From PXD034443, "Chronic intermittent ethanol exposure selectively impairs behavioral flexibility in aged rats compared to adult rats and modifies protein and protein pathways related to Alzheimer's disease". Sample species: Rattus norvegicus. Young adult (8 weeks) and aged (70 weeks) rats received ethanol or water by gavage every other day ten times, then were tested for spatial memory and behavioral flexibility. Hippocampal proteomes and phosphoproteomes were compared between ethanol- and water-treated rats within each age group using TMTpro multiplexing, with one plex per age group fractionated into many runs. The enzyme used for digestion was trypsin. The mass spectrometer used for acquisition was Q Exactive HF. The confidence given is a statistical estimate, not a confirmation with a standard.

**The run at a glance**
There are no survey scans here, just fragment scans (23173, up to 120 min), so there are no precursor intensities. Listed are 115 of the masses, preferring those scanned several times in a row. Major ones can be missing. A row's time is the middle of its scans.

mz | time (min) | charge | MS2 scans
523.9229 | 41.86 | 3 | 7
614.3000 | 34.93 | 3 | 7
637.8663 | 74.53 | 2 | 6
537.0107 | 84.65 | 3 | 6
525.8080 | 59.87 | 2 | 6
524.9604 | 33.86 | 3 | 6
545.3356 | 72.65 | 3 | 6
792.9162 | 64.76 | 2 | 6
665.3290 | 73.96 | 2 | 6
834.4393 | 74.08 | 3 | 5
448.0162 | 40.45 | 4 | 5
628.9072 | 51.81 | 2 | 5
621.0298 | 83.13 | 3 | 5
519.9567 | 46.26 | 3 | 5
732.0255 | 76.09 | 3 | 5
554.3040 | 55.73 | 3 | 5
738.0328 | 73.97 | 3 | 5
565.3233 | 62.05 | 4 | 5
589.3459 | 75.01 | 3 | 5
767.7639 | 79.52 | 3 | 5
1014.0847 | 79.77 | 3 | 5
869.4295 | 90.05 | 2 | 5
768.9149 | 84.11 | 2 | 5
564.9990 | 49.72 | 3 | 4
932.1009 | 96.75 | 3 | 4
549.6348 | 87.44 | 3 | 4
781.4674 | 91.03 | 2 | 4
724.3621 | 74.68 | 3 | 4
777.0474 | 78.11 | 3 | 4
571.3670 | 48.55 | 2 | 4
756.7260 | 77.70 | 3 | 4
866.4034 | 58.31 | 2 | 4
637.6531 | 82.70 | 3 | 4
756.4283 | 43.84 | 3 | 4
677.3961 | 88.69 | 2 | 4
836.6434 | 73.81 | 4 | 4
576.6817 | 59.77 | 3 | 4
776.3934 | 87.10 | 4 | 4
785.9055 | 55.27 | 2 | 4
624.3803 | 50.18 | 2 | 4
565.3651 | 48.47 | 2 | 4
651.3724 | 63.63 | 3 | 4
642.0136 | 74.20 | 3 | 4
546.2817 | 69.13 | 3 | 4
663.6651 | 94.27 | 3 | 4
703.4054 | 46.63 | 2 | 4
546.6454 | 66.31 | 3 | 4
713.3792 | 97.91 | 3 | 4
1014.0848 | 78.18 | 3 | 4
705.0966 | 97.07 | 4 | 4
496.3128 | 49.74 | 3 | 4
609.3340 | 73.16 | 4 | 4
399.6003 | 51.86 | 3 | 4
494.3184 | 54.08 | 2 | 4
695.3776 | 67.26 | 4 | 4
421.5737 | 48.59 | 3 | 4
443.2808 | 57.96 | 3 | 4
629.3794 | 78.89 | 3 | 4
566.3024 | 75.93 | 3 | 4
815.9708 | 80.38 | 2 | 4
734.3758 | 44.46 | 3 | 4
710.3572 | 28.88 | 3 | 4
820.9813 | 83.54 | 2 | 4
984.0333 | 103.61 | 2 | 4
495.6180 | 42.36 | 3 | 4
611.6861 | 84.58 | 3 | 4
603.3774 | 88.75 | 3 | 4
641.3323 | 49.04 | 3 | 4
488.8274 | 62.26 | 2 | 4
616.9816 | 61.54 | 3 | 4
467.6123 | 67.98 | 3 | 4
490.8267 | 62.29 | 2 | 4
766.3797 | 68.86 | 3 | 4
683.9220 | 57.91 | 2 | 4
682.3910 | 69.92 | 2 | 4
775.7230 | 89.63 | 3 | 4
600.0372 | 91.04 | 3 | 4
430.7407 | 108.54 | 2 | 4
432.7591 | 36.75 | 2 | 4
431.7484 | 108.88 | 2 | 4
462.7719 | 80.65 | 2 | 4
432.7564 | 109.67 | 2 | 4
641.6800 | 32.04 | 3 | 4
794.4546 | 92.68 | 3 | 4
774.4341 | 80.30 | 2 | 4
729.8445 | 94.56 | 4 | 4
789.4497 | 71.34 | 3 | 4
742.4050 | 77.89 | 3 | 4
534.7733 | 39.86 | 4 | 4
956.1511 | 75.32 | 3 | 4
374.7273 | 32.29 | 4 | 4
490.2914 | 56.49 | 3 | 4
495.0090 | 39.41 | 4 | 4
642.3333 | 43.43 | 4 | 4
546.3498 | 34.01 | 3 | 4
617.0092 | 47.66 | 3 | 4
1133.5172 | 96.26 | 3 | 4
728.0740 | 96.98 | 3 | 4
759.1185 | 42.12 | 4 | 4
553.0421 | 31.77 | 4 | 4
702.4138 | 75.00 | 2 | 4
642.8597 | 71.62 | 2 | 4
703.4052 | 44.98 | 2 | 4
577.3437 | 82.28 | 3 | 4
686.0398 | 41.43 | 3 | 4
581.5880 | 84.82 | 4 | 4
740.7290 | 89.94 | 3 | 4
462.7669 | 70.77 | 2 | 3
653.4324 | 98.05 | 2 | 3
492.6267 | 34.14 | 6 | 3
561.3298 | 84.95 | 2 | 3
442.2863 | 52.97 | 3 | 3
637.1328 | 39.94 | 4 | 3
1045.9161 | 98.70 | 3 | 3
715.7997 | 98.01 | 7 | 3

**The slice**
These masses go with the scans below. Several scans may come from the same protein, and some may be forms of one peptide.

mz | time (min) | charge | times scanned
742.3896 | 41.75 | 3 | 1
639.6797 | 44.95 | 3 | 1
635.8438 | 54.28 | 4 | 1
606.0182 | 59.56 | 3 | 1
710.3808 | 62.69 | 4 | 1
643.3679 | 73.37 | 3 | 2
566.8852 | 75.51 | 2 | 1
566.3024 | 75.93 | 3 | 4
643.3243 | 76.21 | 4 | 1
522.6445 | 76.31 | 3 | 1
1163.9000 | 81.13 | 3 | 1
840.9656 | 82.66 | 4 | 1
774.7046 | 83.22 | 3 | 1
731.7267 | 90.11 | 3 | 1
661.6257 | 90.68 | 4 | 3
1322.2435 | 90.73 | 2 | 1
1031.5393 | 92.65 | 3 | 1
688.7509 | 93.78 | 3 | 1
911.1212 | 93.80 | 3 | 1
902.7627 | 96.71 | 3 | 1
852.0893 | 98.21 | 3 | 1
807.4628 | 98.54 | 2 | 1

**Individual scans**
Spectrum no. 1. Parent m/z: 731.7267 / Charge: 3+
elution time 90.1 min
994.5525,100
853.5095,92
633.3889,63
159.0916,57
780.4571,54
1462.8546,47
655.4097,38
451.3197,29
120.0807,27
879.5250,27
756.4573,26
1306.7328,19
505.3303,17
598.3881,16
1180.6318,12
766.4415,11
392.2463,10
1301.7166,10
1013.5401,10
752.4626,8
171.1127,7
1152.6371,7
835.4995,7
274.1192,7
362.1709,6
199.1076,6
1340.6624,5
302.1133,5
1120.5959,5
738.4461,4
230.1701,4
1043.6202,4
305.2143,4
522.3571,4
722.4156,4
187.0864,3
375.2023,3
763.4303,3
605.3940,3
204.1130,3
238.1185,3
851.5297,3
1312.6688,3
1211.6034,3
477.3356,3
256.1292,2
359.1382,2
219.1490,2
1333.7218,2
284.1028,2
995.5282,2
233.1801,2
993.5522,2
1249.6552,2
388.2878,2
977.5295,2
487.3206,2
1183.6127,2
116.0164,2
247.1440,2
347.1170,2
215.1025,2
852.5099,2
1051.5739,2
Peak assignments: Imm-F = 120.0807 | Imm-W = 159.0916 | PT-CO internal = 171.1127 | PT internal = 199.1076 | VD internal = 215.1025 | FV-CO internal = 219.1490 | PTG-H2O internal = 238.1185 | FV internal = 247.1440 | PTG internal = 256.1292 | DW-CO internal = 274.1192 | DW internal = 302.1133 | intact tag = 305.2143 | WC(+57.02) internal = 347.1170 | C(+57.02)PT internal = 359.1382 | FVD internal = 362.1709 | QFV internal = 375.2023 | b1 = 392.2463 | y1 = 451.3197 | a2 = 477.3356 | b2-H2O = 487.3206 | b2 = 505.3303 | y2 = 598.3881 | a3 = 605.3940 | b3 = 633.3889 | y3 = 655.4097 | y4-H2O = 738.4461 | a4 = 752.4626 | y4 = 756.4573 | b4-NH3 = 763.4303 | b4 = 780.4571 | y5-H2O = 835.4995 | a5 = 851.5297 | y5 = 853.5095 | b5 = 879.5250 | b6-NH3 = 977.5295 | b6 = 994.5525 | y6-H2O = 995.5282 | y6 = 1013.5401 | a7 = 1152.6371 | b7 = 1180.6318 | a8 = 1312.6688 | b8 = 1340.6624
First choice: (+304.21)-SIQFVDWC(+57.02)PTGFK(+304.21) [secure]
Source protein: Tubulin alpha-1B chain (Tuba1b, Q6P9V9) (or a close relative)

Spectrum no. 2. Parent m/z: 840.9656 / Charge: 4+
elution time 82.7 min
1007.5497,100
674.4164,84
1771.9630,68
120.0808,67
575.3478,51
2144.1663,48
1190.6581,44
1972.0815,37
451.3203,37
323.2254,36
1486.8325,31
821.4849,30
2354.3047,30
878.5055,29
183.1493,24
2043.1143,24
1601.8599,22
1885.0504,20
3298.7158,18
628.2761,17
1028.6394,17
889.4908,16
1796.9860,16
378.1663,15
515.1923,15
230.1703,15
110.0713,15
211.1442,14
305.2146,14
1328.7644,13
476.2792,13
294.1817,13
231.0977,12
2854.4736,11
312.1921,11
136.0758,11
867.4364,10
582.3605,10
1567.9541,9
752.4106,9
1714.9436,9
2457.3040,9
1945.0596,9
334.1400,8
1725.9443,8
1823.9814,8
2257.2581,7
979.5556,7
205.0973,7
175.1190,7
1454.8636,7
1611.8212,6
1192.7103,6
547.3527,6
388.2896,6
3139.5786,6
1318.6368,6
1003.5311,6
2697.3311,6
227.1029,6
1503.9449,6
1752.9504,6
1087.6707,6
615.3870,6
Peak assignments: no ion series assigned
First choice: unknown

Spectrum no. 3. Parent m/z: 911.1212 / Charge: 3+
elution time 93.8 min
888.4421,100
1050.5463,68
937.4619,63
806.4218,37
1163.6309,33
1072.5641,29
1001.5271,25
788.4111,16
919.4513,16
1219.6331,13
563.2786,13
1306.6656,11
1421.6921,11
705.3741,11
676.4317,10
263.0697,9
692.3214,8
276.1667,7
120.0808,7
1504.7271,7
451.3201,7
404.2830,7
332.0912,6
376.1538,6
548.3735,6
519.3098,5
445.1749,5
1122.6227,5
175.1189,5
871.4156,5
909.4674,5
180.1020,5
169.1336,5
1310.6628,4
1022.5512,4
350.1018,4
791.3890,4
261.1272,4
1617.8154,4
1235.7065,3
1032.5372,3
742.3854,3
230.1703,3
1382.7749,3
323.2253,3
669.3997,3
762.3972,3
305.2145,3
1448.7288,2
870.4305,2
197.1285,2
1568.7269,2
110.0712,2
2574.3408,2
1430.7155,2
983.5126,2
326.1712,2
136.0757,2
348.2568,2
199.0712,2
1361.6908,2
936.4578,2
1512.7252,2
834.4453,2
Peak assignments: Imm-F = 120.0808 | PV-CO internal = 169.1336 | y1 = 175.1189 | PV internal = 197.1285 | IM(+15.99) internal = 261.1272 | M(+15.99)D internal = 263.0697 | y2 = 276.1667 | intact tag = 305.2145 | PVE internal = 326.1712 | M(+15.99)DS-H2O internal = 332.0912 | M(+15.99)DS internal = 350.1018 | IM(+15.99)D internal = 376.1538 | b1 = 404.2830 | b2 = 519.3098 | y5 = 563.2786 | y6 = 692.3214 | b4 = 705.3741 | b5-H2O = 788.4111 | y7 = 791.3890 | b5 = 806.4218 | y8-H2O = 870.4305 | y8-NH3 = 871.4156 | y8 = 888.4421 | a6 = 909.4674 | b6-H2O = 919.4513 | b6 = 937.4619 | y9-H2O = 983.5126 | y9 = 1001.5271 | a7 = 1022.5512 | b7-H2O = 1032.5372 | b7 = 1050.5463 | y10 = 1072.5641 | b8 = 1163.6309 | y11 = 1219.6331 | y12 = 1306.6656 | b9 = 1310.6628 | b10-CH4SO = 1361.6908 | y13 = 1421.6921 | b11-CH4SO = 1448.7288 | y14-CH4SO = 1504.7271 | b11 = 1512.7252 | y14 = 1568.7269 | y15-CH4SO = 1617.8154
First choice: (+304.21)-VDGETMIIM(+15.99)DSFALPVEGTETR [secure]
Source protein: COP9 signalosome complex subunit 5 (Cops5, F7EUU4)

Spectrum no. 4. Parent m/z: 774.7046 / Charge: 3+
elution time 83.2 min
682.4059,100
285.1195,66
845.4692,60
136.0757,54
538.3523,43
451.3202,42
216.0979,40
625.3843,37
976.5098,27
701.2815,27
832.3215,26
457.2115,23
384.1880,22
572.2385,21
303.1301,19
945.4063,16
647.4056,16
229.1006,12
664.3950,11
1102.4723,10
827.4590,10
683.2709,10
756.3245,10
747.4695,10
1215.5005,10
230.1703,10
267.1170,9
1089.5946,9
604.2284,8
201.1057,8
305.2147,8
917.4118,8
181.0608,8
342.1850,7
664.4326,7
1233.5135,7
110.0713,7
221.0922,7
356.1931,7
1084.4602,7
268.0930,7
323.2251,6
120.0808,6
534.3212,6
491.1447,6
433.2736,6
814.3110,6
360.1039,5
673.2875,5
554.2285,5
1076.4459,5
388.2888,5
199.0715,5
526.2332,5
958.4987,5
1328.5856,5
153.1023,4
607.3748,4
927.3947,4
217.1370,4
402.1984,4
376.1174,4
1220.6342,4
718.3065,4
Peak assignments: Imm-Y = 136.0757 | b2-NH3 = 199.0715 | PM-CO internal = 201.1057 | b2 = 216.0979 | YG internal = 221.0922 | PM internal = 229.1006 | b3-H2O = 285.1195 | b3 = 303.1301 | intact tag = 305.2147 | PML internal = 342.1850 | DDE internal = 360.1039 | DEM internal = 376.1174 | b4-H2O = 384.1880 | b4 = 402.1984 | y1 = 451.3202 | PMLD internal = 457.2115 | DDEM internal = 491.1447 | y2 = 538.3523 | PMLDD internal = 572.2385 | y3-H2O = 607.3748 | y3 = 625.3843 | y4-H2O = 664.3950 | y4 = 682.4059 | PMLDDE internal = 701.2815 | y5-H2O = 827.4590 | y5 = 845.4692 | y6-H2O = 958.4987 | y6 = 976.5098 | b10-H2O = 1084.4602 | y7 = 1089.5946 | b10 = 1102.4723 | b11-H2O = 1215.5005 | y8 = 1220.6342 | b11 = 1233.5135 | b12-H2O = 1328.5856
First choice: SQSVPMLDDEMLMYGSSK(+304.21) [secure]
Source protein: Leucine-rich repeat-containing protein 7 (Lrrc7, P70587)

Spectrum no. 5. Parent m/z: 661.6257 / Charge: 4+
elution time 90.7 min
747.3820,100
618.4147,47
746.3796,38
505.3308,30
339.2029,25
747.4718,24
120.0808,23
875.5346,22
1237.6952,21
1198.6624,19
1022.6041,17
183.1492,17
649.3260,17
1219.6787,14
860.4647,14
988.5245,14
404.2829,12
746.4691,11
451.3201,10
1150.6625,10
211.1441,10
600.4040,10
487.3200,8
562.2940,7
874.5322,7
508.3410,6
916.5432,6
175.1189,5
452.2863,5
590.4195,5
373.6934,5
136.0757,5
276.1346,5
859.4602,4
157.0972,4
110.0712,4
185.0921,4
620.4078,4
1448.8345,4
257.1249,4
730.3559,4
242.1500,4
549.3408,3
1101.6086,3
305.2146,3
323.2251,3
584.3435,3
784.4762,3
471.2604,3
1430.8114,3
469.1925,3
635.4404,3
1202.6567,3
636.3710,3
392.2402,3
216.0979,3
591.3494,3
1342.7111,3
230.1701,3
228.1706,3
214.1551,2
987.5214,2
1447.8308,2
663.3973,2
Peak assignments: Imm-F = 120.0808 | y1 = 175.1189 | intact tag = 305.2146 | PIQ internal = 339.2029 | y7²⁺ = 373.6934 | b1 = 404.2829 | LPIQ internal = 452.2863 | b2-H2O = 487.3200 | b2 = 505.3308 | PLPIQ internal = 549.3408 | y5 = 562.2940 | a3 = 590.4195 | b3-H2O = 600.4040 | b3 = 618.4147 | PIQIPS internal = 636.3710 | y6 = 649.3260 | y7 = 746.3796 | b4 = 746.4691 | y8 = 859.4602 | b5 = 874.5322 | y9 = 987.5214
First choice: (+304.21)-VTIQQFQSPLPIQIPSSQATR [secure]
Source protein: Leucine-rich repeat-containing protein 7 (Lrrc7, P70587)

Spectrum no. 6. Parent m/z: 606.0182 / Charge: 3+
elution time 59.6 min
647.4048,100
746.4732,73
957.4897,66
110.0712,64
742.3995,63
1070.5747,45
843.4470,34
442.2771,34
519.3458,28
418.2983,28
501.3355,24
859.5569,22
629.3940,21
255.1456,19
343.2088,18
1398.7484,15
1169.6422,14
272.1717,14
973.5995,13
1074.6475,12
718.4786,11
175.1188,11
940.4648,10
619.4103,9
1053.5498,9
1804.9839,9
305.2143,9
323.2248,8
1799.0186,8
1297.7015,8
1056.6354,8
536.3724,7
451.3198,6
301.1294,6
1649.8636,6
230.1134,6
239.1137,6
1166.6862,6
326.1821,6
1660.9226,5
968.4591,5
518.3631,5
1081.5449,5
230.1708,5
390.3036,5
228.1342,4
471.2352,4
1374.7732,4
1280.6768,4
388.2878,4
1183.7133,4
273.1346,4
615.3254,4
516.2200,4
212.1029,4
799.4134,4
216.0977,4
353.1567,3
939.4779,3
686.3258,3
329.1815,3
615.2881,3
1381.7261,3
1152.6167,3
Peak assignments: Imm-H = 110.0712 | y1 = 175.1188 | TQ-H2O internal = 212.1029 | NT internal = 216.0977 | QV internal = 228.1342 | TQ internal = 230.1134 | TH internal = 239.1137 | y2-NH3 = 255.1456 | y2 = 272.1717 | HY-CO internal = 273.1346 | HY internal = 301.1294 | intact tag = 305.2143 | y3-NH3 = 326.1821 | TQV internal = 329.1815 | y3 = 343.2088 | NTH internal = 353.1567 | a1 = 390.3036 | b1 = 418.2983 | y4 = 442.2771 | HYVA internal = 471.2352 | b2-H2O = 501.3355 | NTHY internal = 516.2200 | b2 = 519.3458 | a3 = 619.4103 | b3-H2O = 629.3940 | b3 = 647.4048 | a4 = 718.4786 | y6 = 742.3995 | b4 = 746.4732 | y7 = 843.4470 | b5 = 859.5569 | y8-H2O = 939.4779 | y8-NH3 = 940.4648 | y8 = 957.4897 | b6 = 973.5995 | y9-NH3 = 1053.5498 | b7-H2O = 1056.6354 | y9 = 1070.5747 | b7 = 1074.6475 | y10-NH3 = 1152.6167 | y10 = 1169.6422 | y11-NH3 = 1280.6768 | y11 = 1297.7015 | b9 = 1374.7732 | y12-NH3 = 1381.7261 | y12 = 1398.7484
First choice: (+304.21)-LTQVLNTHYVAPR [secure]
Source protein: SWI/SNF-related matrix-associated actin-dependent regulator of chromatin subfamily A member 4 (Smarca4, Q8K1P7)

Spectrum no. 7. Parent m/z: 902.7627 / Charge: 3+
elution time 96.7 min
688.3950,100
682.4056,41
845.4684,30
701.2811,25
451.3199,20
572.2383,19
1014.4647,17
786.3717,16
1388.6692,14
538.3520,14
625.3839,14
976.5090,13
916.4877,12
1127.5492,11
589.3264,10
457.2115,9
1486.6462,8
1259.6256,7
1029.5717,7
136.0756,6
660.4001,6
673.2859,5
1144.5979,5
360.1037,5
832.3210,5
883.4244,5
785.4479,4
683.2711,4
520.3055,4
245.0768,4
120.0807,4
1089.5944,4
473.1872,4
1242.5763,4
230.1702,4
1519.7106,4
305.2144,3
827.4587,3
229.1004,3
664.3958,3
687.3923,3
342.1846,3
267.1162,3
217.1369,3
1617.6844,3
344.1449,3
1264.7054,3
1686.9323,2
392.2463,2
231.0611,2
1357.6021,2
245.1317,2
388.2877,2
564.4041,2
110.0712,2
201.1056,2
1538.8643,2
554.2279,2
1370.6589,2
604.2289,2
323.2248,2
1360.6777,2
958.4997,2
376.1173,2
Against scan 4, the neutral mass is about 384.17 Da heavier. Recurring here: that scan's y1, y2, y3, y4, y5, y6 and y7. Moved by the same mass: that scan's b4 to 786.3717, b10 to 1486.6462, b11 to 1617.6844.
Peak assignments: Imm-Y = 136.0756 | PM-CO internal = 201.1056 | ML-CO internal = 217.1369 | PM internal = 229.1004 | DD internal = 231.0611 | DE internal = 245.0768 | ML internal = 245.1317 | intact tag = 305.2144 | PML internal = 342.1846 | LDD internal = 344.1449 | DDE internal = 360.1037 | DEM internal = 376.1173 | b1 = 392.2463 | y1 = 451.3199 | PMLD internal = 457.2115 | LDDE internal = 473.1872 | b2 = 520.3055 | y2 = 538.3520 | PMLDD internal = 572.2383 | b3-H3PO4 = 589.3264 | y3 = 625.3839 | y4-H2O = 664.3958 | y4 = 682.4056 | b4-H3PO4 = 688.3950 | PMLDDE internal = 701.2811 | b5-H3PO4 = 785.4479 | b4 = 786.3717 | y5-H2O = 827.4587 | y5 = 845.4684 | b5 = 883.4244 | b6-H3PO4 = 916.4877 | y6-H2O = 958.4997 | y6 = 976.5090 | b6 = 1014.4647 | b7-H3PO4 = 1029.5717 | y7 = 1089.5944 | b7 = 1127.5492 | b8-H3PO4 = 1144.5979 | b8 = 1242.5763 | b9-H3PO4 = 1259.6256 | b9 = 1357.6021 | b10-H3PO4 = 1388.6692 | b10 = 1486.6462 | b11-H3PO4 = 1519.7106 | b11 = 1617.6844
First choice: (+304.21)-SQS(+79.97)VPMLDDEMLMYGSSK(+304.21) [secure]
Source protein: Leucine-rich repeat-containing protein 7 (Lrrc7, P70587)

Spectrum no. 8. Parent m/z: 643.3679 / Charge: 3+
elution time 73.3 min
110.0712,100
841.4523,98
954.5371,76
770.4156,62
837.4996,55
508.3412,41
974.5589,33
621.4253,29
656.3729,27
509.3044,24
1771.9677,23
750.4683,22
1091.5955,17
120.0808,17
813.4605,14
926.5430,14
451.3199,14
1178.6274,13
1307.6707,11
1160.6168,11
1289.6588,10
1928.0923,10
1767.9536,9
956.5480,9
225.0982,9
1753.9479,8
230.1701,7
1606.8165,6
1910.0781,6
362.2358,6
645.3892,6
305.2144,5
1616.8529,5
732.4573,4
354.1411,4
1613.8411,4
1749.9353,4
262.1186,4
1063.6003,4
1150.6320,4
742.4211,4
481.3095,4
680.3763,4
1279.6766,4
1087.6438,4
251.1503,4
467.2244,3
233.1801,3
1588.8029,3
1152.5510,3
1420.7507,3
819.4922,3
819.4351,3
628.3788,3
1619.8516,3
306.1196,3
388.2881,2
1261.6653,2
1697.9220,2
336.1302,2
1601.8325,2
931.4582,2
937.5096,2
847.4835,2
Peak assignments: Imm-H = 110.0712 | Imm-F = 120.0808 | HS internal = 225.0982 | LH internal = 251.1503 | FN internal = 262.1186 | intact tag = 305.2144 | HSE-H2O internal = 336.1302 | HSE internal = 354.1411 | b1 = 362.2358 | y1 = 451.3199 | LHSE internal = 467.2244 | a2 = 481.3095 | y2 = 508.3412 | b2 = 509.3044 | y3 = 621.4253 | a3 = 628.3788 | b3 = 656.3729 | y4-H2O = 732.4573 | a4 = 742.4211 | y4 = 750.4683 | b4 = 770.4156 | a5 = 813.4605 | y5-H2O = 819.4922 | y5 = 837.4996 | b5 = 841.4523 | a6 = 926.5430 | b6-NH3 = 937.5096 | b6 = 954.5371 | y6-H2O = 956.5480 | y6 = 974.5589 | a7 = 1063.6003 | y7 = 1087.6438 | b7 = 1091.5955 | a8 = 1150.6320 | b8-H2O = 1160.6168 | b8 = 1178.6274 | a9 = 1279.6766 | b9-H2O = 1289.6588 | b9 = 1307.6707 | b10 = 1420.7507 | p = 1928.0923
First choice: (+304.21)-GFFNALHSELGK(+304.21) [secure]
Source protein: Dehydrogenase/reductase 7 (Dhrs7, D4A0T8)

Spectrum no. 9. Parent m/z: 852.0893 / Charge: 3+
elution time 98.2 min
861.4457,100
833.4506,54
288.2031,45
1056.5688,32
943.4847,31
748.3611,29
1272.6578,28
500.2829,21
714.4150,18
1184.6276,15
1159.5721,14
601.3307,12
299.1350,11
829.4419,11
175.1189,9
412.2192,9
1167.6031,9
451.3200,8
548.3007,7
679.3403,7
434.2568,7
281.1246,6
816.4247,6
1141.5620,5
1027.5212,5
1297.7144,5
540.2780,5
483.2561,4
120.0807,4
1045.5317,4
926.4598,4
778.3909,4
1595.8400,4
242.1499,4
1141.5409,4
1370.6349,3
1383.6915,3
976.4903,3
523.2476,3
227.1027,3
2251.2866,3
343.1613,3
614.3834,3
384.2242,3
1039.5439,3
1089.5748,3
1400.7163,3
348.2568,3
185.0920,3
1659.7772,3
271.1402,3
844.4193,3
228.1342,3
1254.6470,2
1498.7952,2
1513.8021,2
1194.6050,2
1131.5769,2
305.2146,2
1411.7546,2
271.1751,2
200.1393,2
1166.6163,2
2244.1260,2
Peak assignments: no ion series assigned
First choice: unidentified

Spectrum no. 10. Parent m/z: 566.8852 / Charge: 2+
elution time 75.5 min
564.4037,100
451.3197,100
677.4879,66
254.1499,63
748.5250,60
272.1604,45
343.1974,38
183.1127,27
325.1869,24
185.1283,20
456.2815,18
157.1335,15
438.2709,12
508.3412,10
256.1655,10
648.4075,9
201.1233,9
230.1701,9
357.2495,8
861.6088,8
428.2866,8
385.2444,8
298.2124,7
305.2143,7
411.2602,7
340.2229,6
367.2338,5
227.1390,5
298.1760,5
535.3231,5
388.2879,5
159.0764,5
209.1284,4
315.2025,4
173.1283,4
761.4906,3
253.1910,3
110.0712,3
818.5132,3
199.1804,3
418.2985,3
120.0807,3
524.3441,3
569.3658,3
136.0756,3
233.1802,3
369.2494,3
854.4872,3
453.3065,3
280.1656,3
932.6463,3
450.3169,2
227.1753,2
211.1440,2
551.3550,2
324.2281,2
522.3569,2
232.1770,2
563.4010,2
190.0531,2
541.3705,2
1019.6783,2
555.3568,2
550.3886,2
Peak assignments: AL-CO internal = 157.1335 | SA internal = 159.0764 | a2 = 173.1283 | b2-H2O = 183.1127 | AL internal = 185.1283 | LL-CO internal = 199.1804 | b2 = 201.1233 | LL internal = 227.1753 | b3-H2O = 254.1499 | ALA internal = 256.1655 | b3 = 272.1604 | LAL internal = 298.2124 | intact tag = 305.2143 | SALA internal = 343.1974 | a4 = 357.2495 | b4-H2O = 367.2338 | ALAL internal = 369.2494 | b4 = 385.2444 | a5 = 428.2866 | b5-H2O = 438.2709 | y1 = 451.3197 | b5 = 456.2815 | a6 = 541.3705 | b6-H2O = 551.3550 | y2 = 564.4037 | b6 = 569.3658 | y3 = 677.4879 | y4 = 748.5250 | y5 = 861.6088 | y6 = 932.6463 | y7 = 1019.6783
First choice: ISALALLK(+304.21) [secure]
Source protein: COP9 signalosome complex subunit 5 (Cops5, F7EUU4)

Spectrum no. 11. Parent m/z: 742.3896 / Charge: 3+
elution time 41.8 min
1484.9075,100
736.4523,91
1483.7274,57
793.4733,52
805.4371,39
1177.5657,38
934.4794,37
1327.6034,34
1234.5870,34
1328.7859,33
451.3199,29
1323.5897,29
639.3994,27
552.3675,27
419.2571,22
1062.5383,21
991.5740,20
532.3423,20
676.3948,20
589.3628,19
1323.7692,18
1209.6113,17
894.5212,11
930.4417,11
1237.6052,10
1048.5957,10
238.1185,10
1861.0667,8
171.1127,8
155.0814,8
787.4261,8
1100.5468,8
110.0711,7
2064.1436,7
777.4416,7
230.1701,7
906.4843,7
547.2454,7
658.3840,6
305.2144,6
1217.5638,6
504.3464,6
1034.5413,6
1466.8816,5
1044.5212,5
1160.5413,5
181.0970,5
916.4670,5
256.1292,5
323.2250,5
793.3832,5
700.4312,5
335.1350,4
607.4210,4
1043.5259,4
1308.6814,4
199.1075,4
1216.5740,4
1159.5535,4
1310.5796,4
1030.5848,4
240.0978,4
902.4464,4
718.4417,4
Peak assignments: GP internal = 155.0814 | IG internal = 171.1127 | PT-H2O internal = 181.0970 | PT internal = 199.1075 | GPT-H2O internal = 238.1185 | GPT internal = 256.1292 | intact tag = 305.2144 | b1 = 419.2571 | y1 = 451.3199 | a2 = 504.3464 | b2 = 532.3423 | y2 = 552.3675 | b3 = 589.3628 | y3 = 639.3994 | b4-H2O = 658.3840 | b4 = 676.3948 | y4-H2O = 718.4417 | y4 = 736.4523 | a5 = 777.4416 | b5-H2O = 787.4261 | y5 = 793.4733 | b5 = 805.4371 | y6 = 894.5212 | a6 = 906.4843 | b6-H2O = 916.4670 | b6 = 934.4794 | y7 = 991.5740 | y8-H2O = 1030.5848 | a7 = 1034.5413 | b7-H2O = 1044.5212 | y8 = 1048.5957 | b7 = 1062.5383 | b8-H2O = 1159.5535 | b8-NH3 = 1160.5413 | b8 = 1177.5657 | b9-H2O = 1216.5740 | b9-NH3 = 1217.5638 | b9 = 1234.5870
First choice: (+304.21)-NIGSEEQDGPTGPSTK(+304.21) [secure]
Source protein: Caskin-2 (Caskin2, A6HKQ8)

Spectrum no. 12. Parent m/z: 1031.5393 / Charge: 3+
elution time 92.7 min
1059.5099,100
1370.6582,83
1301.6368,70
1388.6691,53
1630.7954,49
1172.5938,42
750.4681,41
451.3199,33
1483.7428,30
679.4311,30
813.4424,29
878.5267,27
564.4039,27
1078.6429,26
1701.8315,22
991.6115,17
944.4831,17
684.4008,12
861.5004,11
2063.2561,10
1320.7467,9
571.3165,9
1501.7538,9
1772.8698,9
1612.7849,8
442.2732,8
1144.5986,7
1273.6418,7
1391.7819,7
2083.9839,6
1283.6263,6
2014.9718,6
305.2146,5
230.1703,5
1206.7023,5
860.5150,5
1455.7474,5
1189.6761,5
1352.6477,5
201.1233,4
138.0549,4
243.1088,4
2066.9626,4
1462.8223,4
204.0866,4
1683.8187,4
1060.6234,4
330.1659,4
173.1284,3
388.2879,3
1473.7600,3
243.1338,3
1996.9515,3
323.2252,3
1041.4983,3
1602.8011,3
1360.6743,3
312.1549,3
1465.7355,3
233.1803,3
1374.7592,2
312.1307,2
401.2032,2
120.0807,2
Peak assignments: SL-CO internal = 173.1284 | SL internal = 201.1233 | NQ internal = 243.1088 | EL internal = 243.1338 | intact tag = 305.2146 | LES-H2O internal = 312.1549 | LES internal = 330.1659 | SLEA internal = 401.2032 | b1 = 442.2732 | y1 = 451.3199 | y2 = 564.4039 | b2 = 571.3165 | y3 = 679.4311 | b3 = 684.4008 | y4 = 750.4681 | b4 = 813.4424 | y5-H2O = 860.5150 | y5-NH3 = 861.5004 | y5 = 878.5267 | b5 = 944.4831 | y6 = 991.6115 | b6-H2O = 1041.4983 | b6 = 1059.5099 | y7-H2O = 1060.6234 | y7 = 1078.6429 | a7 = 1144.5986 | b7 = 1172.5938 | y8-NH3 = 1189.6761 | y8 = 1206.7023 | a8 = 1273.6418 | b8-H2O = 1283.6263 | b8 = 1301.6368 | y9 = 1320.7467 | a9 = 1360.6743 | b9-H2O = 1370.6582 | y10-NH3 = 1374.7592 | b9 = 1388.6691 | y10 = 1391.7819 | y11 = 1462.8223 | a10 = 1473.7600 | b10-H2O = 1483.7428 | b10 = 1501.7538 | a11 = 1602.8011 | b11-H2O = 1612.7849 | b11 = 1630.7954 | b12-H2O = 1683.8187 | b12 = 1701.8315 | b13 = 1772.8698 | b15-H2O = 1996.9515 | b15 = 2014.9718 | b16-H2O = 2083.9839
First choice: (+304.21)-HELEMDLESLEAANQSLQADLK(+304.21) [secure]
Source protein: Unconventional myosin-XVIIIa (Myo18a, D3ZFD0)

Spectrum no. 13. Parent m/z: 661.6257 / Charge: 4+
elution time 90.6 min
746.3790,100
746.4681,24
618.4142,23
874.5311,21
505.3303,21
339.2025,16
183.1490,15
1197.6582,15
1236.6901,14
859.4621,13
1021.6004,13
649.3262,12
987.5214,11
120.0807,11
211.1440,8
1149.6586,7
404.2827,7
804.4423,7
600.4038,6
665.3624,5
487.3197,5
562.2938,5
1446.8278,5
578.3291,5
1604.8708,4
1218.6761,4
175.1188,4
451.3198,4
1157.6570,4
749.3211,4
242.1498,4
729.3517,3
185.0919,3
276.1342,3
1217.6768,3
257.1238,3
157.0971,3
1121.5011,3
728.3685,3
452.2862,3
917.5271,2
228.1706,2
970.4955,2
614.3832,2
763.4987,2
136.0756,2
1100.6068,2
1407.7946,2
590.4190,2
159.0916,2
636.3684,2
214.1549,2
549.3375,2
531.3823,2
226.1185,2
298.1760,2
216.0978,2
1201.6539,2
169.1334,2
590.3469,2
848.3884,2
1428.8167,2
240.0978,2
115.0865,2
The same precursor as scan 5 and at about the same time. The peaks in common include that scan's b4, b5, y1, y5, y6, y7, y8 and y9.
Peak assignments: Imm-F = 120.0807 | SP-CO internal = 157.0971 | y1 = 175.1188 | PL-CO internal = 183.1490 | SP internal = 185.0919 | PL internal = 211.1440 | IQ-CO internal = 214.1549 | QS internal = 216.0978 | IQ internal = 242.1498 | QQ internal = 257.1238 | QF internal = 276.1342 | SPL internal = 298.1760 | PIQ internal = 339.2025 | b1 = 404.2827 | LPIQ internal = 452.2862 | b2-H2O = 487.3197 | b2 = 505.3303 | PLPIQ internal = 549.3375 | y5 = 562.2938 | a3 = 590.4190 | b3-H2O = 600.4038 | b3 = 618.4142 | PIQIPS internal = 636.3684 | y6 = 649.3262 | y7-H2O = 728.3685 | y7-NH3 = 729.3517 | y7 = 746.3790 | b4 = 746.4681 | y8 = 859.4621 | b5 = 874.5311 | y9-NH3 = 970.4955 | y9 = 987.5214 | b6 = 1021.6004 | y10 = 1100.6068 | b7 = 1149.6586 | y11 = 1197.6582 | b8-H2O = 1218.6761 | b8 = 1236.6901 | y13 = 1407.7946 | b10-H2O = 1428.8167 | b10 = 1446.8278 | y15-H2O = 1604.8708
First choice: (+304.21)-VTIQQFQSPLPIQIPSSQATR [secure]
Source protein: Leucine-rich repeat-containing protein 7 (Lrrc7, P70587)

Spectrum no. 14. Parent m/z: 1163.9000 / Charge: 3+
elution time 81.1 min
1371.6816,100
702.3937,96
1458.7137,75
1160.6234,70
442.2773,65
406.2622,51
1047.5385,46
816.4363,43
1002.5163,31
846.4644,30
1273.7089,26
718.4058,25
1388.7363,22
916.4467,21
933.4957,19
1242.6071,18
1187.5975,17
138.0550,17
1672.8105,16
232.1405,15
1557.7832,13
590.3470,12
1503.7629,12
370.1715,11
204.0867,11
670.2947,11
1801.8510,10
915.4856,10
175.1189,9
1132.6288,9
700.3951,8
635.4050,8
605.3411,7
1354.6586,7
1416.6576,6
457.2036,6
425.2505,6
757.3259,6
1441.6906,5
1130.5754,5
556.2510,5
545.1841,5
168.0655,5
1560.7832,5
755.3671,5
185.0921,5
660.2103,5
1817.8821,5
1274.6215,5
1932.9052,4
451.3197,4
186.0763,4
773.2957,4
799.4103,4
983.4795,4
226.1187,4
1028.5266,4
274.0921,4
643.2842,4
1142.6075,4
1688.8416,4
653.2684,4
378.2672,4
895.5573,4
Peak assignments: y1 = 175.1189 | PS internal = 185.0921 | y2 = 232.1405 | PSGQ internal = 370.1715 | a1 = 378.2672 | b1 = 406.2622 | y4-NH3 = 425.2505 | y4 = 442.2773 | PSGQW internal = 556.2510 | b3 = 590.3470 | y5 = 605.3411 | PSGQWN internal = 670.2947 | b4-H2O = 700.3951 | y6 = 702.3937 | b4 = 718.4058 | y7-NH3 = 799.4103 | y7 = 816.4363 | b5 = 846.4644 | b6-H2O = 915.4856 | b6 = 933.4957 | y8 = 1002.5163 | b7 = 1047.5385 | y9 = 1130.5754 | a8 = 1132.6288 | b8-H2O = 1142.6075 | b8 = 1160.6234 | y10 = 1187.5975 | b9 = 1273.7089 | y11 = 1274.6215 | y12-NH3 = 1354.6586 | y12 = 1371.6816 | b10 = 1388.7363 | y13-NH3 = 1441.6906 | y13 = 1458.7137 | b11 = 1503.7629 | y14 = 1557.7832 | b12 = 1560.7832 | y15 = 1672.8105 | b13 = 1688.8416 | y16 = 1801.8510 | b14 = 1817.8821 | b15 = 1932.9052
First choice: (+304.21)-TPSQQSNILDN(+0.98)GQEDVSPSGQWNPYPLGR [secure]
Source protein: Leucine-rich repeat-containing protein 7 (Lrrc7, P70587)

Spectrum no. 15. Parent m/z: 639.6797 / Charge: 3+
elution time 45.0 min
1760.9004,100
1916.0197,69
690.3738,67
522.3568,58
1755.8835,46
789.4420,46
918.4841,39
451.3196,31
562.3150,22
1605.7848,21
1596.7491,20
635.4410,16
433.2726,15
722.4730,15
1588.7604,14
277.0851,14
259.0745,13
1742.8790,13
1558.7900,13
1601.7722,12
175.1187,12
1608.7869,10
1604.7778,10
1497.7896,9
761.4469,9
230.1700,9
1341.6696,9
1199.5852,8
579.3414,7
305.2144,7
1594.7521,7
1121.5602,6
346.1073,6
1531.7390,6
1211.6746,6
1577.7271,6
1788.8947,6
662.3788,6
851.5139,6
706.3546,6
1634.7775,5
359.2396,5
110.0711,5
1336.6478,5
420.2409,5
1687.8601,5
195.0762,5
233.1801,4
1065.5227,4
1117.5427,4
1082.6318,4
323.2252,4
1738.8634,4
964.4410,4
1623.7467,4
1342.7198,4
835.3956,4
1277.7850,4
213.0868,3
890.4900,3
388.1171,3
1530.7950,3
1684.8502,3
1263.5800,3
Peak assignments: y1 = 175.1187 | intact tag = 305.2144 | y3 = 359.2396 | b1 = 420.2409 | y6 = 706.3546 | y7 = 835.3956 | y8 = 964.4410 | b4 = 1082.6318 | b5 = 1211.6746 | b6 = 1342.7198 | y10 = 1497.7896 | a8 = 1530.7950 | b8 = 1558.7900
First choice: (+304.21)-DTK(+304.21)EEMSELAR [probable]
Source protein: Unconventional myosin-XVIIIa (Myo18a, D3ZFD0)
Likely also present: (+304.21)-QEQVEM(+15.99)ESLAK(+304.21) (3+), giving y1 = 451.3196 | y2 = 522.3568 | b2 = 562.3150 | y3 = 635.4410 | b3 = 690.3738 | y4 = 722.4730 | b4 = 789.4420 | y5 = 851.5139 | b5 = 918.4841 | b6 = 1065.5227

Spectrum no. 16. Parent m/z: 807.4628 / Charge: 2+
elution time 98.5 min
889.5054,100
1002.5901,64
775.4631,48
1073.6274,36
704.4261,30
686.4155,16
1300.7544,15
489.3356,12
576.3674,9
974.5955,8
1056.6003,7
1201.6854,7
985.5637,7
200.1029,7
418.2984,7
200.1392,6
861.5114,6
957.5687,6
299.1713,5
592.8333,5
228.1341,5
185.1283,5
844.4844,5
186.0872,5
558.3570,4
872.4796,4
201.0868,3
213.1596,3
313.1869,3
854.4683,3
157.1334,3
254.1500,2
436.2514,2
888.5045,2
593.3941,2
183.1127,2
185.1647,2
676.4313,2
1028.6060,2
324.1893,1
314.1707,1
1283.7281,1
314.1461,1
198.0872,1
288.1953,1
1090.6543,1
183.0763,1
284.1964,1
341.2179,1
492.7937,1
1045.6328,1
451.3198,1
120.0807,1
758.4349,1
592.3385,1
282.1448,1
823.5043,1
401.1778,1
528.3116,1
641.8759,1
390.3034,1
Peak assignments: no ion series assigned
First choice: not identified

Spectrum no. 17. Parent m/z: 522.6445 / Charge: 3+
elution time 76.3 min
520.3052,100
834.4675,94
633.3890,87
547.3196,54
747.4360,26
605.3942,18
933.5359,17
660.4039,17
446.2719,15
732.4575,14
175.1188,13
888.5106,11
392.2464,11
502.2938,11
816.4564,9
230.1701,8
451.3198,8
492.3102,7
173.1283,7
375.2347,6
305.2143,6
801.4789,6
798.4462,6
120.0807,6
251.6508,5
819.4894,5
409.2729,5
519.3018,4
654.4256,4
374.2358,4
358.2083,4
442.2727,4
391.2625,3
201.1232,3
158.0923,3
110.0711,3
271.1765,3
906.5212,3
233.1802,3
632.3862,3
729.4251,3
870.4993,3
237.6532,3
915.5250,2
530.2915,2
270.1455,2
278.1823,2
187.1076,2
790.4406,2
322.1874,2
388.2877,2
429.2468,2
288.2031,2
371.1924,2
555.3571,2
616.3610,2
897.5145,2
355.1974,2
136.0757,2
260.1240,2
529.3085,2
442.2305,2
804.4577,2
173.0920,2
Peak assignments: y1-NH3 = 158.0923 | TA internal = 173.0920 | SI-CO internal = 173.1283 | y1 = 175.1188 | VS internal = 187.1076 | SI internal = 201.1232 | TAS internal = 260.1240 | y2-NH3 = 271.1765 | y2 = 288.2031 | intact tag = 305.2143 | y3-NH3 = 358.2083 | y3 = 375.2347 | b1 = 392.2464 | y4-NH3 = 429.2468 | y4 = 446.2719 | a2 = 492.3102 | b2-H2O = 502.2938 | b2 = 520.3052 | y5-H2O = 529.3085 | y5-NH3 = 530.2915 | y5 = 547.3196 | a3 = 605.3942 | b3-NH3 = 616.3610 | b3 = 633.3890 | y6 = 660.4039 | y7-H2O = 729.4251 | b4 = 732.4575 | y7 = 747.4360 | b5-H2O = 801.4789 | y8-H2O = 816.4564 | b5 = 819.4894 | y8 = 834.4675 | b6-H2O = 888.5106 | b6 = 906.5212 | y9-H2O = 915.5250 | y9 = 933.5359
First choice: (+304.21)-SQIVSSITASLR [secure]
Source protein: Tubulin alpha-1B chain (Tuba1b, Q6P9V9) (or a close relative)

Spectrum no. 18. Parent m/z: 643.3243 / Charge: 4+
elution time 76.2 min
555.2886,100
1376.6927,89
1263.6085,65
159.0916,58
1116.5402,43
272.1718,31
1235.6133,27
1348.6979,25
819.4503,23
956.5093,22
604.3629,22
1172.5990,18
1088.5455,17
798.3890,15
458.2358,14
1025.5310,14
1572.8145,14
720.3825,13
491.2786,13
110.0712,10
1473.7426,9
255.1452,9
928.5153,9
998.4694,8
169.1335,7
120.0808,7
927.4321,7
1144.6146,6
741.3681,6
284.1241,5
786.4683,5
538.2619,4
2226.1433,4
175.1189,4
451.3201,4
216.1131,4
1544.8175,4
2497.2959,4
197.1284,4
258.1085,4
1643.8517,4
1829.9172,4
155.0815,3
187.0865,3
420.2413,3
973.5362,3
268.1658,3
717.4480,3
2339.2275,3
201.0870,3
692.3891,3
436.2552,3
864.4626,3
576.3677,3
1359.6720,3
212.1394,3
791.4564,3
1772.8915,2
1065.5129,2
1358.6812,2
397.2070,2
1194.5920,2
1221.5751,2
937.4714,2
Peak assignments: Imm-H = 110.0712 | Imm-F = 120.0808 | PG internal = 155.0815 | Imm-W = 159.0916 | PV-CO internal = 169.1335 | y1 = 175.1189 | PV internal = 197.1284 | AE internal = 201.0870 | y2-NH3 = 255.1452 | AEG internal = 258.1085 | PVA internal = 268.1658 | y2 = 272.1718 | PGE internal = 284.1241 | PVAE internal = 397.2070 | b1 = 436.2552 | y4 = 458.2358 | y5-NH3 = 538.2619 | y5 = 555.2886 | a3 = 692.3891 | b3 = 720.3825 | y6 = 741.3681 | a4 = 791.4564 | y7 = 798.3890 | b4 = 819.4503 | y8 = 927.4321 | a5 = 928.5153 | b5 = 956.5093 | y9 = 998.4694 | a6 = 1088.5455 | b6 = 1116.5402 | y11 = 1194.5920 | a7 = 1235.6133 | b7 = 1263.6085 | a8 = 1348.6979 | b8-H2O = 1358.6812 | b8 = 1376.6927 | b9 = 1473.7426 | a10 = 1544.8175 | b10 = 1572.8145 | b11 = 1643.8517 | b12 = 1772.8915 | b13 = 1829.9172
First choice: (+304.21)-MHFVHC(+57.02)FLPVAEGWPGEPR [secure]
Source protein: Unconventional myosin-XVIIIa (Myo18a, D3ZFD0)

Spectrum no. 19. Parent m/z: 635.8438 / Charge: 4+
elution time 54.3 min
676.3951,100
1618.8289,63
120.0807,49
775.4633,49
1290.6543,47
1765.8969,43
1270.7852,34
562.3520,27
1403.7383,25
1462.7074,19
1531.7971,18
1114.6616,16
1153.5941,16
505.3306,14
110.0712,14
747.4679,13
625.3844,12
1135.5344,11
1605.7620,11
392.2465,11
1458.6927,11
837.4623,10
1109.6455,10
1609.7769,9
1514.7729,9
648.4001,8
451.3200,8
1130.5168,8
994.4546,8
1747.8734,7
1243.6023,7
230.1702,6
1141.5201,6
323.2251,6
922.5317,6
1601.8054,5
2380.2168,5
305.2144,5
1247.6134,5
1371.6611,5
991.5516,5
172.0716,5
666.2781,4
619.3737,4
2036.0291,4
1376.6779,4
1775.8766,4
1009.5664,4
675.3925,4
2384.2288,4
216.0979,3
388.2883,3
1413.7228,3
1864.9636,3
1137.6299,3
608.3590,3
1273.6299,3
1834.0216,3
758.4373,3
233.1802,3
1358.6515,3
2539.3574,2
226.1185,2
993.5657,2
Peak assignments: Imm-H = 110.0712 | Imm-F = 120.0807 | GN internal = 172.0716 | SQ internal = 216.0979 | intact tag = 305.2144 | b1 = 392.2465 | y1 = 451.3200 | b2 = 505.3306 | b3 = 562.3520 | y3-NH3 = 608.3590 | y3 = 625.3844 | a4 = 648.4001 | b4 = 676.3951 | a5 = 747.4679 | b5-NH3 = 758.4373 | b5 = 775.4633 | y5 = 837.4623 | b6 = 922.5317 | b7-H2O = 991.5516 | y6 = 993.5657 | b7 = 1009.5664 | b8 = 1137.6299 | y7 = 1153.5941 | y8-NH3 = 1273.6299 | y8 = 1290.6543 | y9 = 1403.7383 | y10-NH3 = 1514.7729 | y10 = 1531.7971 | y11-NH3 = 1601.8054 | y11 = 1618.8289 | y12-H2O = 1747.8734 | y12 = 1765.8969 | y13 = 1864.9636 | y15 = 2036.0291
First choice: (+304.21)-SLGNVFSQIHC(+57.02)RPDSSK(+304.21) [secure]
Source protein: Leucine-rich repeat-containing protein 7 (Lrrc7, P70587)

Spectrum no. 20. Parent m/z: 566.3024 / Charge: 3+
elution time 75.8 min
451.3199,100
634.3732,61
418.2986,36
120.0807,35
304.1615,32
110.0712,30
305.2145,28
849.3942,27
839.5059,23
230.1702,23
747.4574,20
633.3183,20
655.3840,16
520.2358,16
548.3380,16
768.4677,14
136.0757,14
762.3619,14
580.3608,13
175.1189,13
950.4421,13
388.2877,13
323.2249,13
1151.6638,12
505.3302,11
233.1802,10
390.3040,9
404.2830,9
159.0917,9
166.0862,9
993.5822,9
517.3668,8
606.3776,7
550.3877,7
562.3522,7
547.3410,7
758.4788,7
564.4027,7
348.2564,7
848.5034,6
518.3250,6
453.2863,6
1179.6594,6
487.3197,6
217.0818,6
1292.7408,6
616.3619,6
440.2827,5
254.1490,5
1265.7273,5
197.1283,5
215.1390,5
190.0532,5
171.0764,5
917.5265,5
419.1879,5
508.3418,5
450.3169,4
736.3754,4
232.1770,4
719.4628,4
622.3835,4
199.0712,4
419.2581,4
Peak assignments: y1 = 175.1189 | y2 = 304.1615 | intact tag = 305.2145 | a1 = 390.3040 | b1 = 418.2986 | y3 = 419.1879 | b2-H2O = 487.3197 | b2 = 505.3302 | y4 = 520.2358 | a3 = 606.3776 | b3-H2O = 616.3619 | y5 = 633.3183 | b3 = 634.3732 | a4 = 719.4628 | b4 = 747.4574 | y6 = 762.3619 | b5 = 848.5034 | y7 = 849.3942 | b6-H2O = 917.5265 | y8 = 950.4421
First choice: (+304.21)-ISELTSELTDER [secure]
Source protein: Unconventional myosin-XVIIIa (Myo18a, D3ZFD0)

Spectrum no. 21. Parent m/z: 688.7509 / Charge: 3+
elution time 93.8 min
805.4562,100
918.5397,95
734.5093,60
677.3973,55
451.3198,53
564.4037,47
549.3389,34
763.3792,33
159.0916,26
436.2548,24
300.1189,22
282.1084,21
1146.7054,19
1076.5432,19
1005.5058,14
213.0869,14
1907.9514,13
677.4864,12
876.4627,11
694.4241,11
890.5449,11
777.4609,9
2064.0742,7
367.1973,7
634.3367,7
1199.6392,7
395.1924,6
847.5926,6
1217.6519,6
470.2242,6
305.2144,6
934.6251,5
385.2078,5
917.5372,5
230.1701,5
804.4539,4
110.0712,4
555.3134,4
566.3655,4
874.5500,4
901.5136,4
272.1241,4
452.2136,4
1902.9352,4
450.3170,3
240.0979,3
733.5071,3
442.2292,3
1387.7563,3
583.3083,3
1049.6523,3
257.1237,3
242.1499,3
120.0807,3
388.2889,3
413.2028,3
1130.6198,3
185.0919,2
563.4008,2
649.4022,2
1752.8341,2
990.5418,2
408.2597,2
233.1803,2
Peak assignments: PD-CO internal = 185.0919 | PD internal = 213.0869 | LQ internal = 242.1499 | QQ internal = 257.1237 | PDS-H2O internal = 282.1084 | PDS internal = 300.1189 | intact tag = 305.2144 | a1 = 408.2597 | LPDS internal = 413.2028 | b1 = 436.2548 | y1 = 451.3198 | PDSIG internal = 470.2242 | b2 = 549.3389 | y2 = 564.4037 | PDSIGL internal = 583.3083 | a3 = 649.4022 | b3 = 677.3973 | y3 = 677.4864 | y10²⁺ = 694.4241 | y4 = 734.5093 | a4 = 777.4609 | b4 = 805.4562 | y5 = 847.5926 | a5 = 890.5449 | b5-NH3 = 901.5136 | b5 = 918.5397 | y6 = 934.6251 | y7 = 1049.6523 | b7 = 1130.6198 | y8 = 1146.7054 | b8-H2O = 1199.6392 | b8 = 1217.6519 | b10 = 1387.7563
First choice: (+304.21)-MLQQLPDSIGLLK(+304.21) [secure]
Source protein: Leucine-rich repeat-containing protein 7 (Lrrc7, P70587)

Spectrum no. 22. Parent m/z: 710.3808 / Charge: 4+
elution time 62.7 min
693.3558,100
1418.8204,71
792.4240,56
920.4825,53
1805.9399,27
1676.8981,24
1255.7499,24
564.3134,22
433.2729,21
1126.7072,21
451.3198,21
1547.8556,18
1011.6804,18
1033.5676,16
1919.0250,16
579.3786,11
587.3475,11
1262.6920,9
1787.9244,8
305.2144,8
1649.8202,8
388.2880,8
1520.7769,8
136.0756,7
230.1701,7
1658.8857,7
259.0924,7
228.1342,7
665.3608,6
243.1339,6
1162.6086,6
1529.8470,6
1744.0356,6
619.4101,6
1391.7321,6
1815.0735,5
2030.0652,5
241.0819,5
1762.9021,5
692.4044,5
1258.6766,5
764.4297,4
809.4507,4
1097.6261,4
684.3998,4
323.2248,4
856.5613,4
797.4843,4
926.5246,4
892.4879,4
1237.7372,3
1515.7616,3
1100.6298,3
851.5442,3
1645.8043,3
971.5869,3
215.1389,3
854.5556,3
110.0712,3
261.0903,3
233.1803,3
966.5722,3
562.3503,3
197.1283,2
Peak assignments: Imm-Y = 136.0756 | LE-CO internal = 215.1389 | VQ internal = 228.1342 | EE-H2O internal = 241.0819 | LE internal = 243.1339 | EE internal = 259.0924 | ME internal = 261.0903 | intact tag = 305.2144 | b1 = 433.2729 | y1 = 451.3198 | y2-NH3 = 562.3503 | b2 = 564.3134 | y2 = 579.3786 | a3 = 665.3608 | b3 = 693.3558 | a4 = 764.4297 | b4 = 792.4240 | a5 = 892.4879 | b5 = 920.4825 | y3 = 1011.6804 | b6 = 1033.5676 | y4 = 1126.7072 | b7 = 1162.6086 | y5-H2O = 1237.7372 | y5 = 1255.7499 | y6 = 1418.8204 | y7-H2O = 1529.8470 | y7 = 1547.8556 | y8-H2O = 1658.8857 | y8 = 1676.8981 | y9-H2O = 1787.9244 | y9 = 1805.9399 | y10 = 1919.0250 | y11-NH3 = 2030.0652
First choice: (+304.21)-QMEVQLEEEYEDK(+304.21)QK(+304.21) [secure]
Source protein: Unconventional myosin-XVIIIa (Myo18a, D3ZFD0)

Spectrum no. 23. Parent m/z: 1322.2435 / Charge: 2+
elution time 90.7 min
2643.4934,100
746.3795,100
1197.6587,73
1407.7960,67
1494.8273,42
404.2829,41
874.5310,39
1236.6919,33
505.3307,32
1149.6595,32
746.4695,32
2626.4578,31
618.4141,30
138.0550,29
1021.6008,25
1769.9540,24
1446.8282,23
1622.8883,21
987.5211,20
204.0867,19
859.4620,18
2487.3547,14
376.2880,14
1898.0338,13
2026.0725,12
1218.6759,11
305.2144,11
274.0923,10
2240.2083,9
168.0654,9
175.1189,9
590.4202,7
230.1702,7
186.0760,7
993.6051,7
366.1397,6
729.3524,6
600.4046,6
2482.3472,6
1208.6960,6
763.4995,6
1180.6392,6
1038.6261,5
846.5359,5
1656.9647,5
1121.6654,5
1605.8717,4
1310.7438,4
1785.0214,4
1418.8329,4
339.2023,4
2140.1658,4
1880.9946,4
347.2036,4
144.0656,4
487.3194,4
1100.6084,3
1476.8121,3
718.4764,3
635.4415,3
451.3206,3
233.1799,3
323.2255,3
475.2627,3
Same neutral mass as scan 5, at another charge and at about the same time. The peaks in common include scan 5's b2, b3, b4, b5, y1, y7, y8 and y9.
Peak assignments: y1 = 175.1189 | intact tag = 305.2144 | PIQ internal = 339.2023 | y3 = 347.2036 | a1 = 376.2880 | b1 = 404.2829 | y4 = 475.2627 | b2-H2O = 487.3194 | b2 = 505.3307 | a3 = 590.4202 | b3-H2O = 600.4046 | b3 = 618.4141 | a4 = 718.4764 | y7-NH3 = 729.3524 | y7 = 746.3795 | b4 = 746.4695 | a5 = 846.5359 | y8 = 859.4620 | b5 = 874.5310 | y9 = 987.5211 | a6 = 993.6051 | b6 = 1021.6008 | y10 = 1100.6084 | a7 = 1121.6654 | b7 = 1149.6595 | y11-NH3 = 1180.6392 | y11 = 1197.6587 | a8 = 1208.6960 | b8-H2O = 1218.6759 | b8 = 1236.6919 | y12 = 1310.7438 | y13 = 1407.7960 | a10 = 1418.8329 | b10 = 1446.8282 | y14-H2O = 1476.8121 | y14 = 1494.8273 | y15-NH3 = 1605.8717 | y15 = 1622.8883 | b12 = 1656.9647 | y16 = 1769.9540 | b13 = 1785.0214 | y17-NH3 = 1880.9946 | y18 = 2026.0725 | y20 = 2240.2083 | p = 2643.4934
First choice: (+304.21)-VTIQQFQSPLPIQIPSSQATR [secure]
Source protein: Leucine-rich repeat-containing protein 7 (Lrrc7, P70587)

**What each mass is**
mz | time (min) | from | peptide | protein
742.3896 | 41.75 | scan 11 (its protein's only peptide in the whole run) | (+304.21)-NIGSEEQDGPTGPSTK(+304.21) | Caskin2 (rests on one peptide)
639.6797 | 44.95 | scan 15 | (+304.21)-DTK(+304.21)EEMSELAR | Myo18a
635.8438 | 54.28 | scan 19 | (+304.21)-SLGNVFSQIHC(+57.02)RPDSSK(+304.21) | Lrrc7
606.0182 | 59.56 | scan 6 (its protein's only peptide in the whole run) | (+304.21)-LTQVLNTHYVAPR | Smarca4 (rests on one peptide)
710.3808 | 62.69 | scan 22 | (+304.21)-QMEVQLEEEYEDK(+304.21)QK(+304.21) | Myo18a
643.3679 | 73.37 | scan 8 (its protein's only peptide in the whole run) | (+304.21)-GFFNALHSELGK(+304.21) | Dhrs7 (rests on one peptide)
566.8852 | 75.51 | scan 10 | ISALALLK(+304.21) | Cops5
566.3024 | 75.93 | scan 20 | (+304.21)-ISELTSELTDER | Myo18a
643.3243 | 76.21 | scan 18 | (+304.21)-MHFVHC(+57.02)FLPVAEGWPGEPR | Myo18a
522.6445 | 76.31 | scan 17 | (+304.21)-SQIVSSITASLR | Tuba1b (or a close relative)
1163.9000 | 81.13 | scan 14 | (+304.21)-TPSQQSNILDN(+0.98)GQEDVSPSGQWNPYPLGR | Lrrc7
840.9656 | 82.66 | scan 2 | unlabelled | -
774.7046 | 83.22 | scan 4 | SQSVPMLDDEMLMYGSSK(+304.21) | Lrrc7
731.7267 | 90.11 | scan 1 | (+304.21)-SIQFVDWC(+57.02)PTGFK(+304.21) | Tuba1b (or a close relative)
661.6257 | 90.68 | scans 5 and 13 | (+304.21)-VTIQQFQSPLPIQIPSSQATR | Lrrc7
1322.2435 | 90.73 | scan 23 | (+304.21)-VTIQQFQSPLPIQIPSSQATR | Lrrc7
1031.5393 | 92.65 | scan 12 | (+304.21)-HELEMDLESLEAANQSLQADLK(+304.21) | Myo18a
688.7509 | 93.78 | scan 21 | (+304.21)-MLQQLPDSIGLLK(+304.21) | Lrrc7
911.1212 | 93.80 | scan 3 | (+304.21)-VDGETMIIM(+15.99)DSFALPVEGTETR | Cops5
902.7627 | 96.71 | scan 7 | (+304.21)-SQS(+79.97)VPMLDDEMLMYGSSK(+304.21) | Lrrc7
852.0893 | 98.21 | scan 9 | unlabelled | -
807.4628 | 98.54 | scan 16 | unlabelled | -

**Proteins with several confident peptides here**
- Scans 1 and 17: 2 peptides of Tubulin alpha-1B chain (Tuba1b, Q6P9V9). These scans cover residues 232-243 and 340-352 of its 451 residues. Each could also come from a close relative.
- Scans 3 and 10: 2 peptides of COP9 signalosome complex subunit 5 (Cops5, F7EUU4). These scans cover residues 112-119 and 140-161 of its 389 residues.
- Scans 4, 5, 7, 13, 14, 19, 21 and 23: 5 peptides of Leucine-rich repeat-containing protein 7 (Lrrc7, P70587). These scans cover residues 264-276, 904-920, 997-1014, 1286-1314 and 1356-1376 of its 1490 residues.
- Scans 12, 15, 18, 20 and 22: 5 peptides of Unconventional myosin-XVIIIa (Myo18a, D3ZFD0). These scans cover residues 1031-1049, 1281-1292, 1600-1614, 1872-1882 and 1892-1913 of its 2044 residues.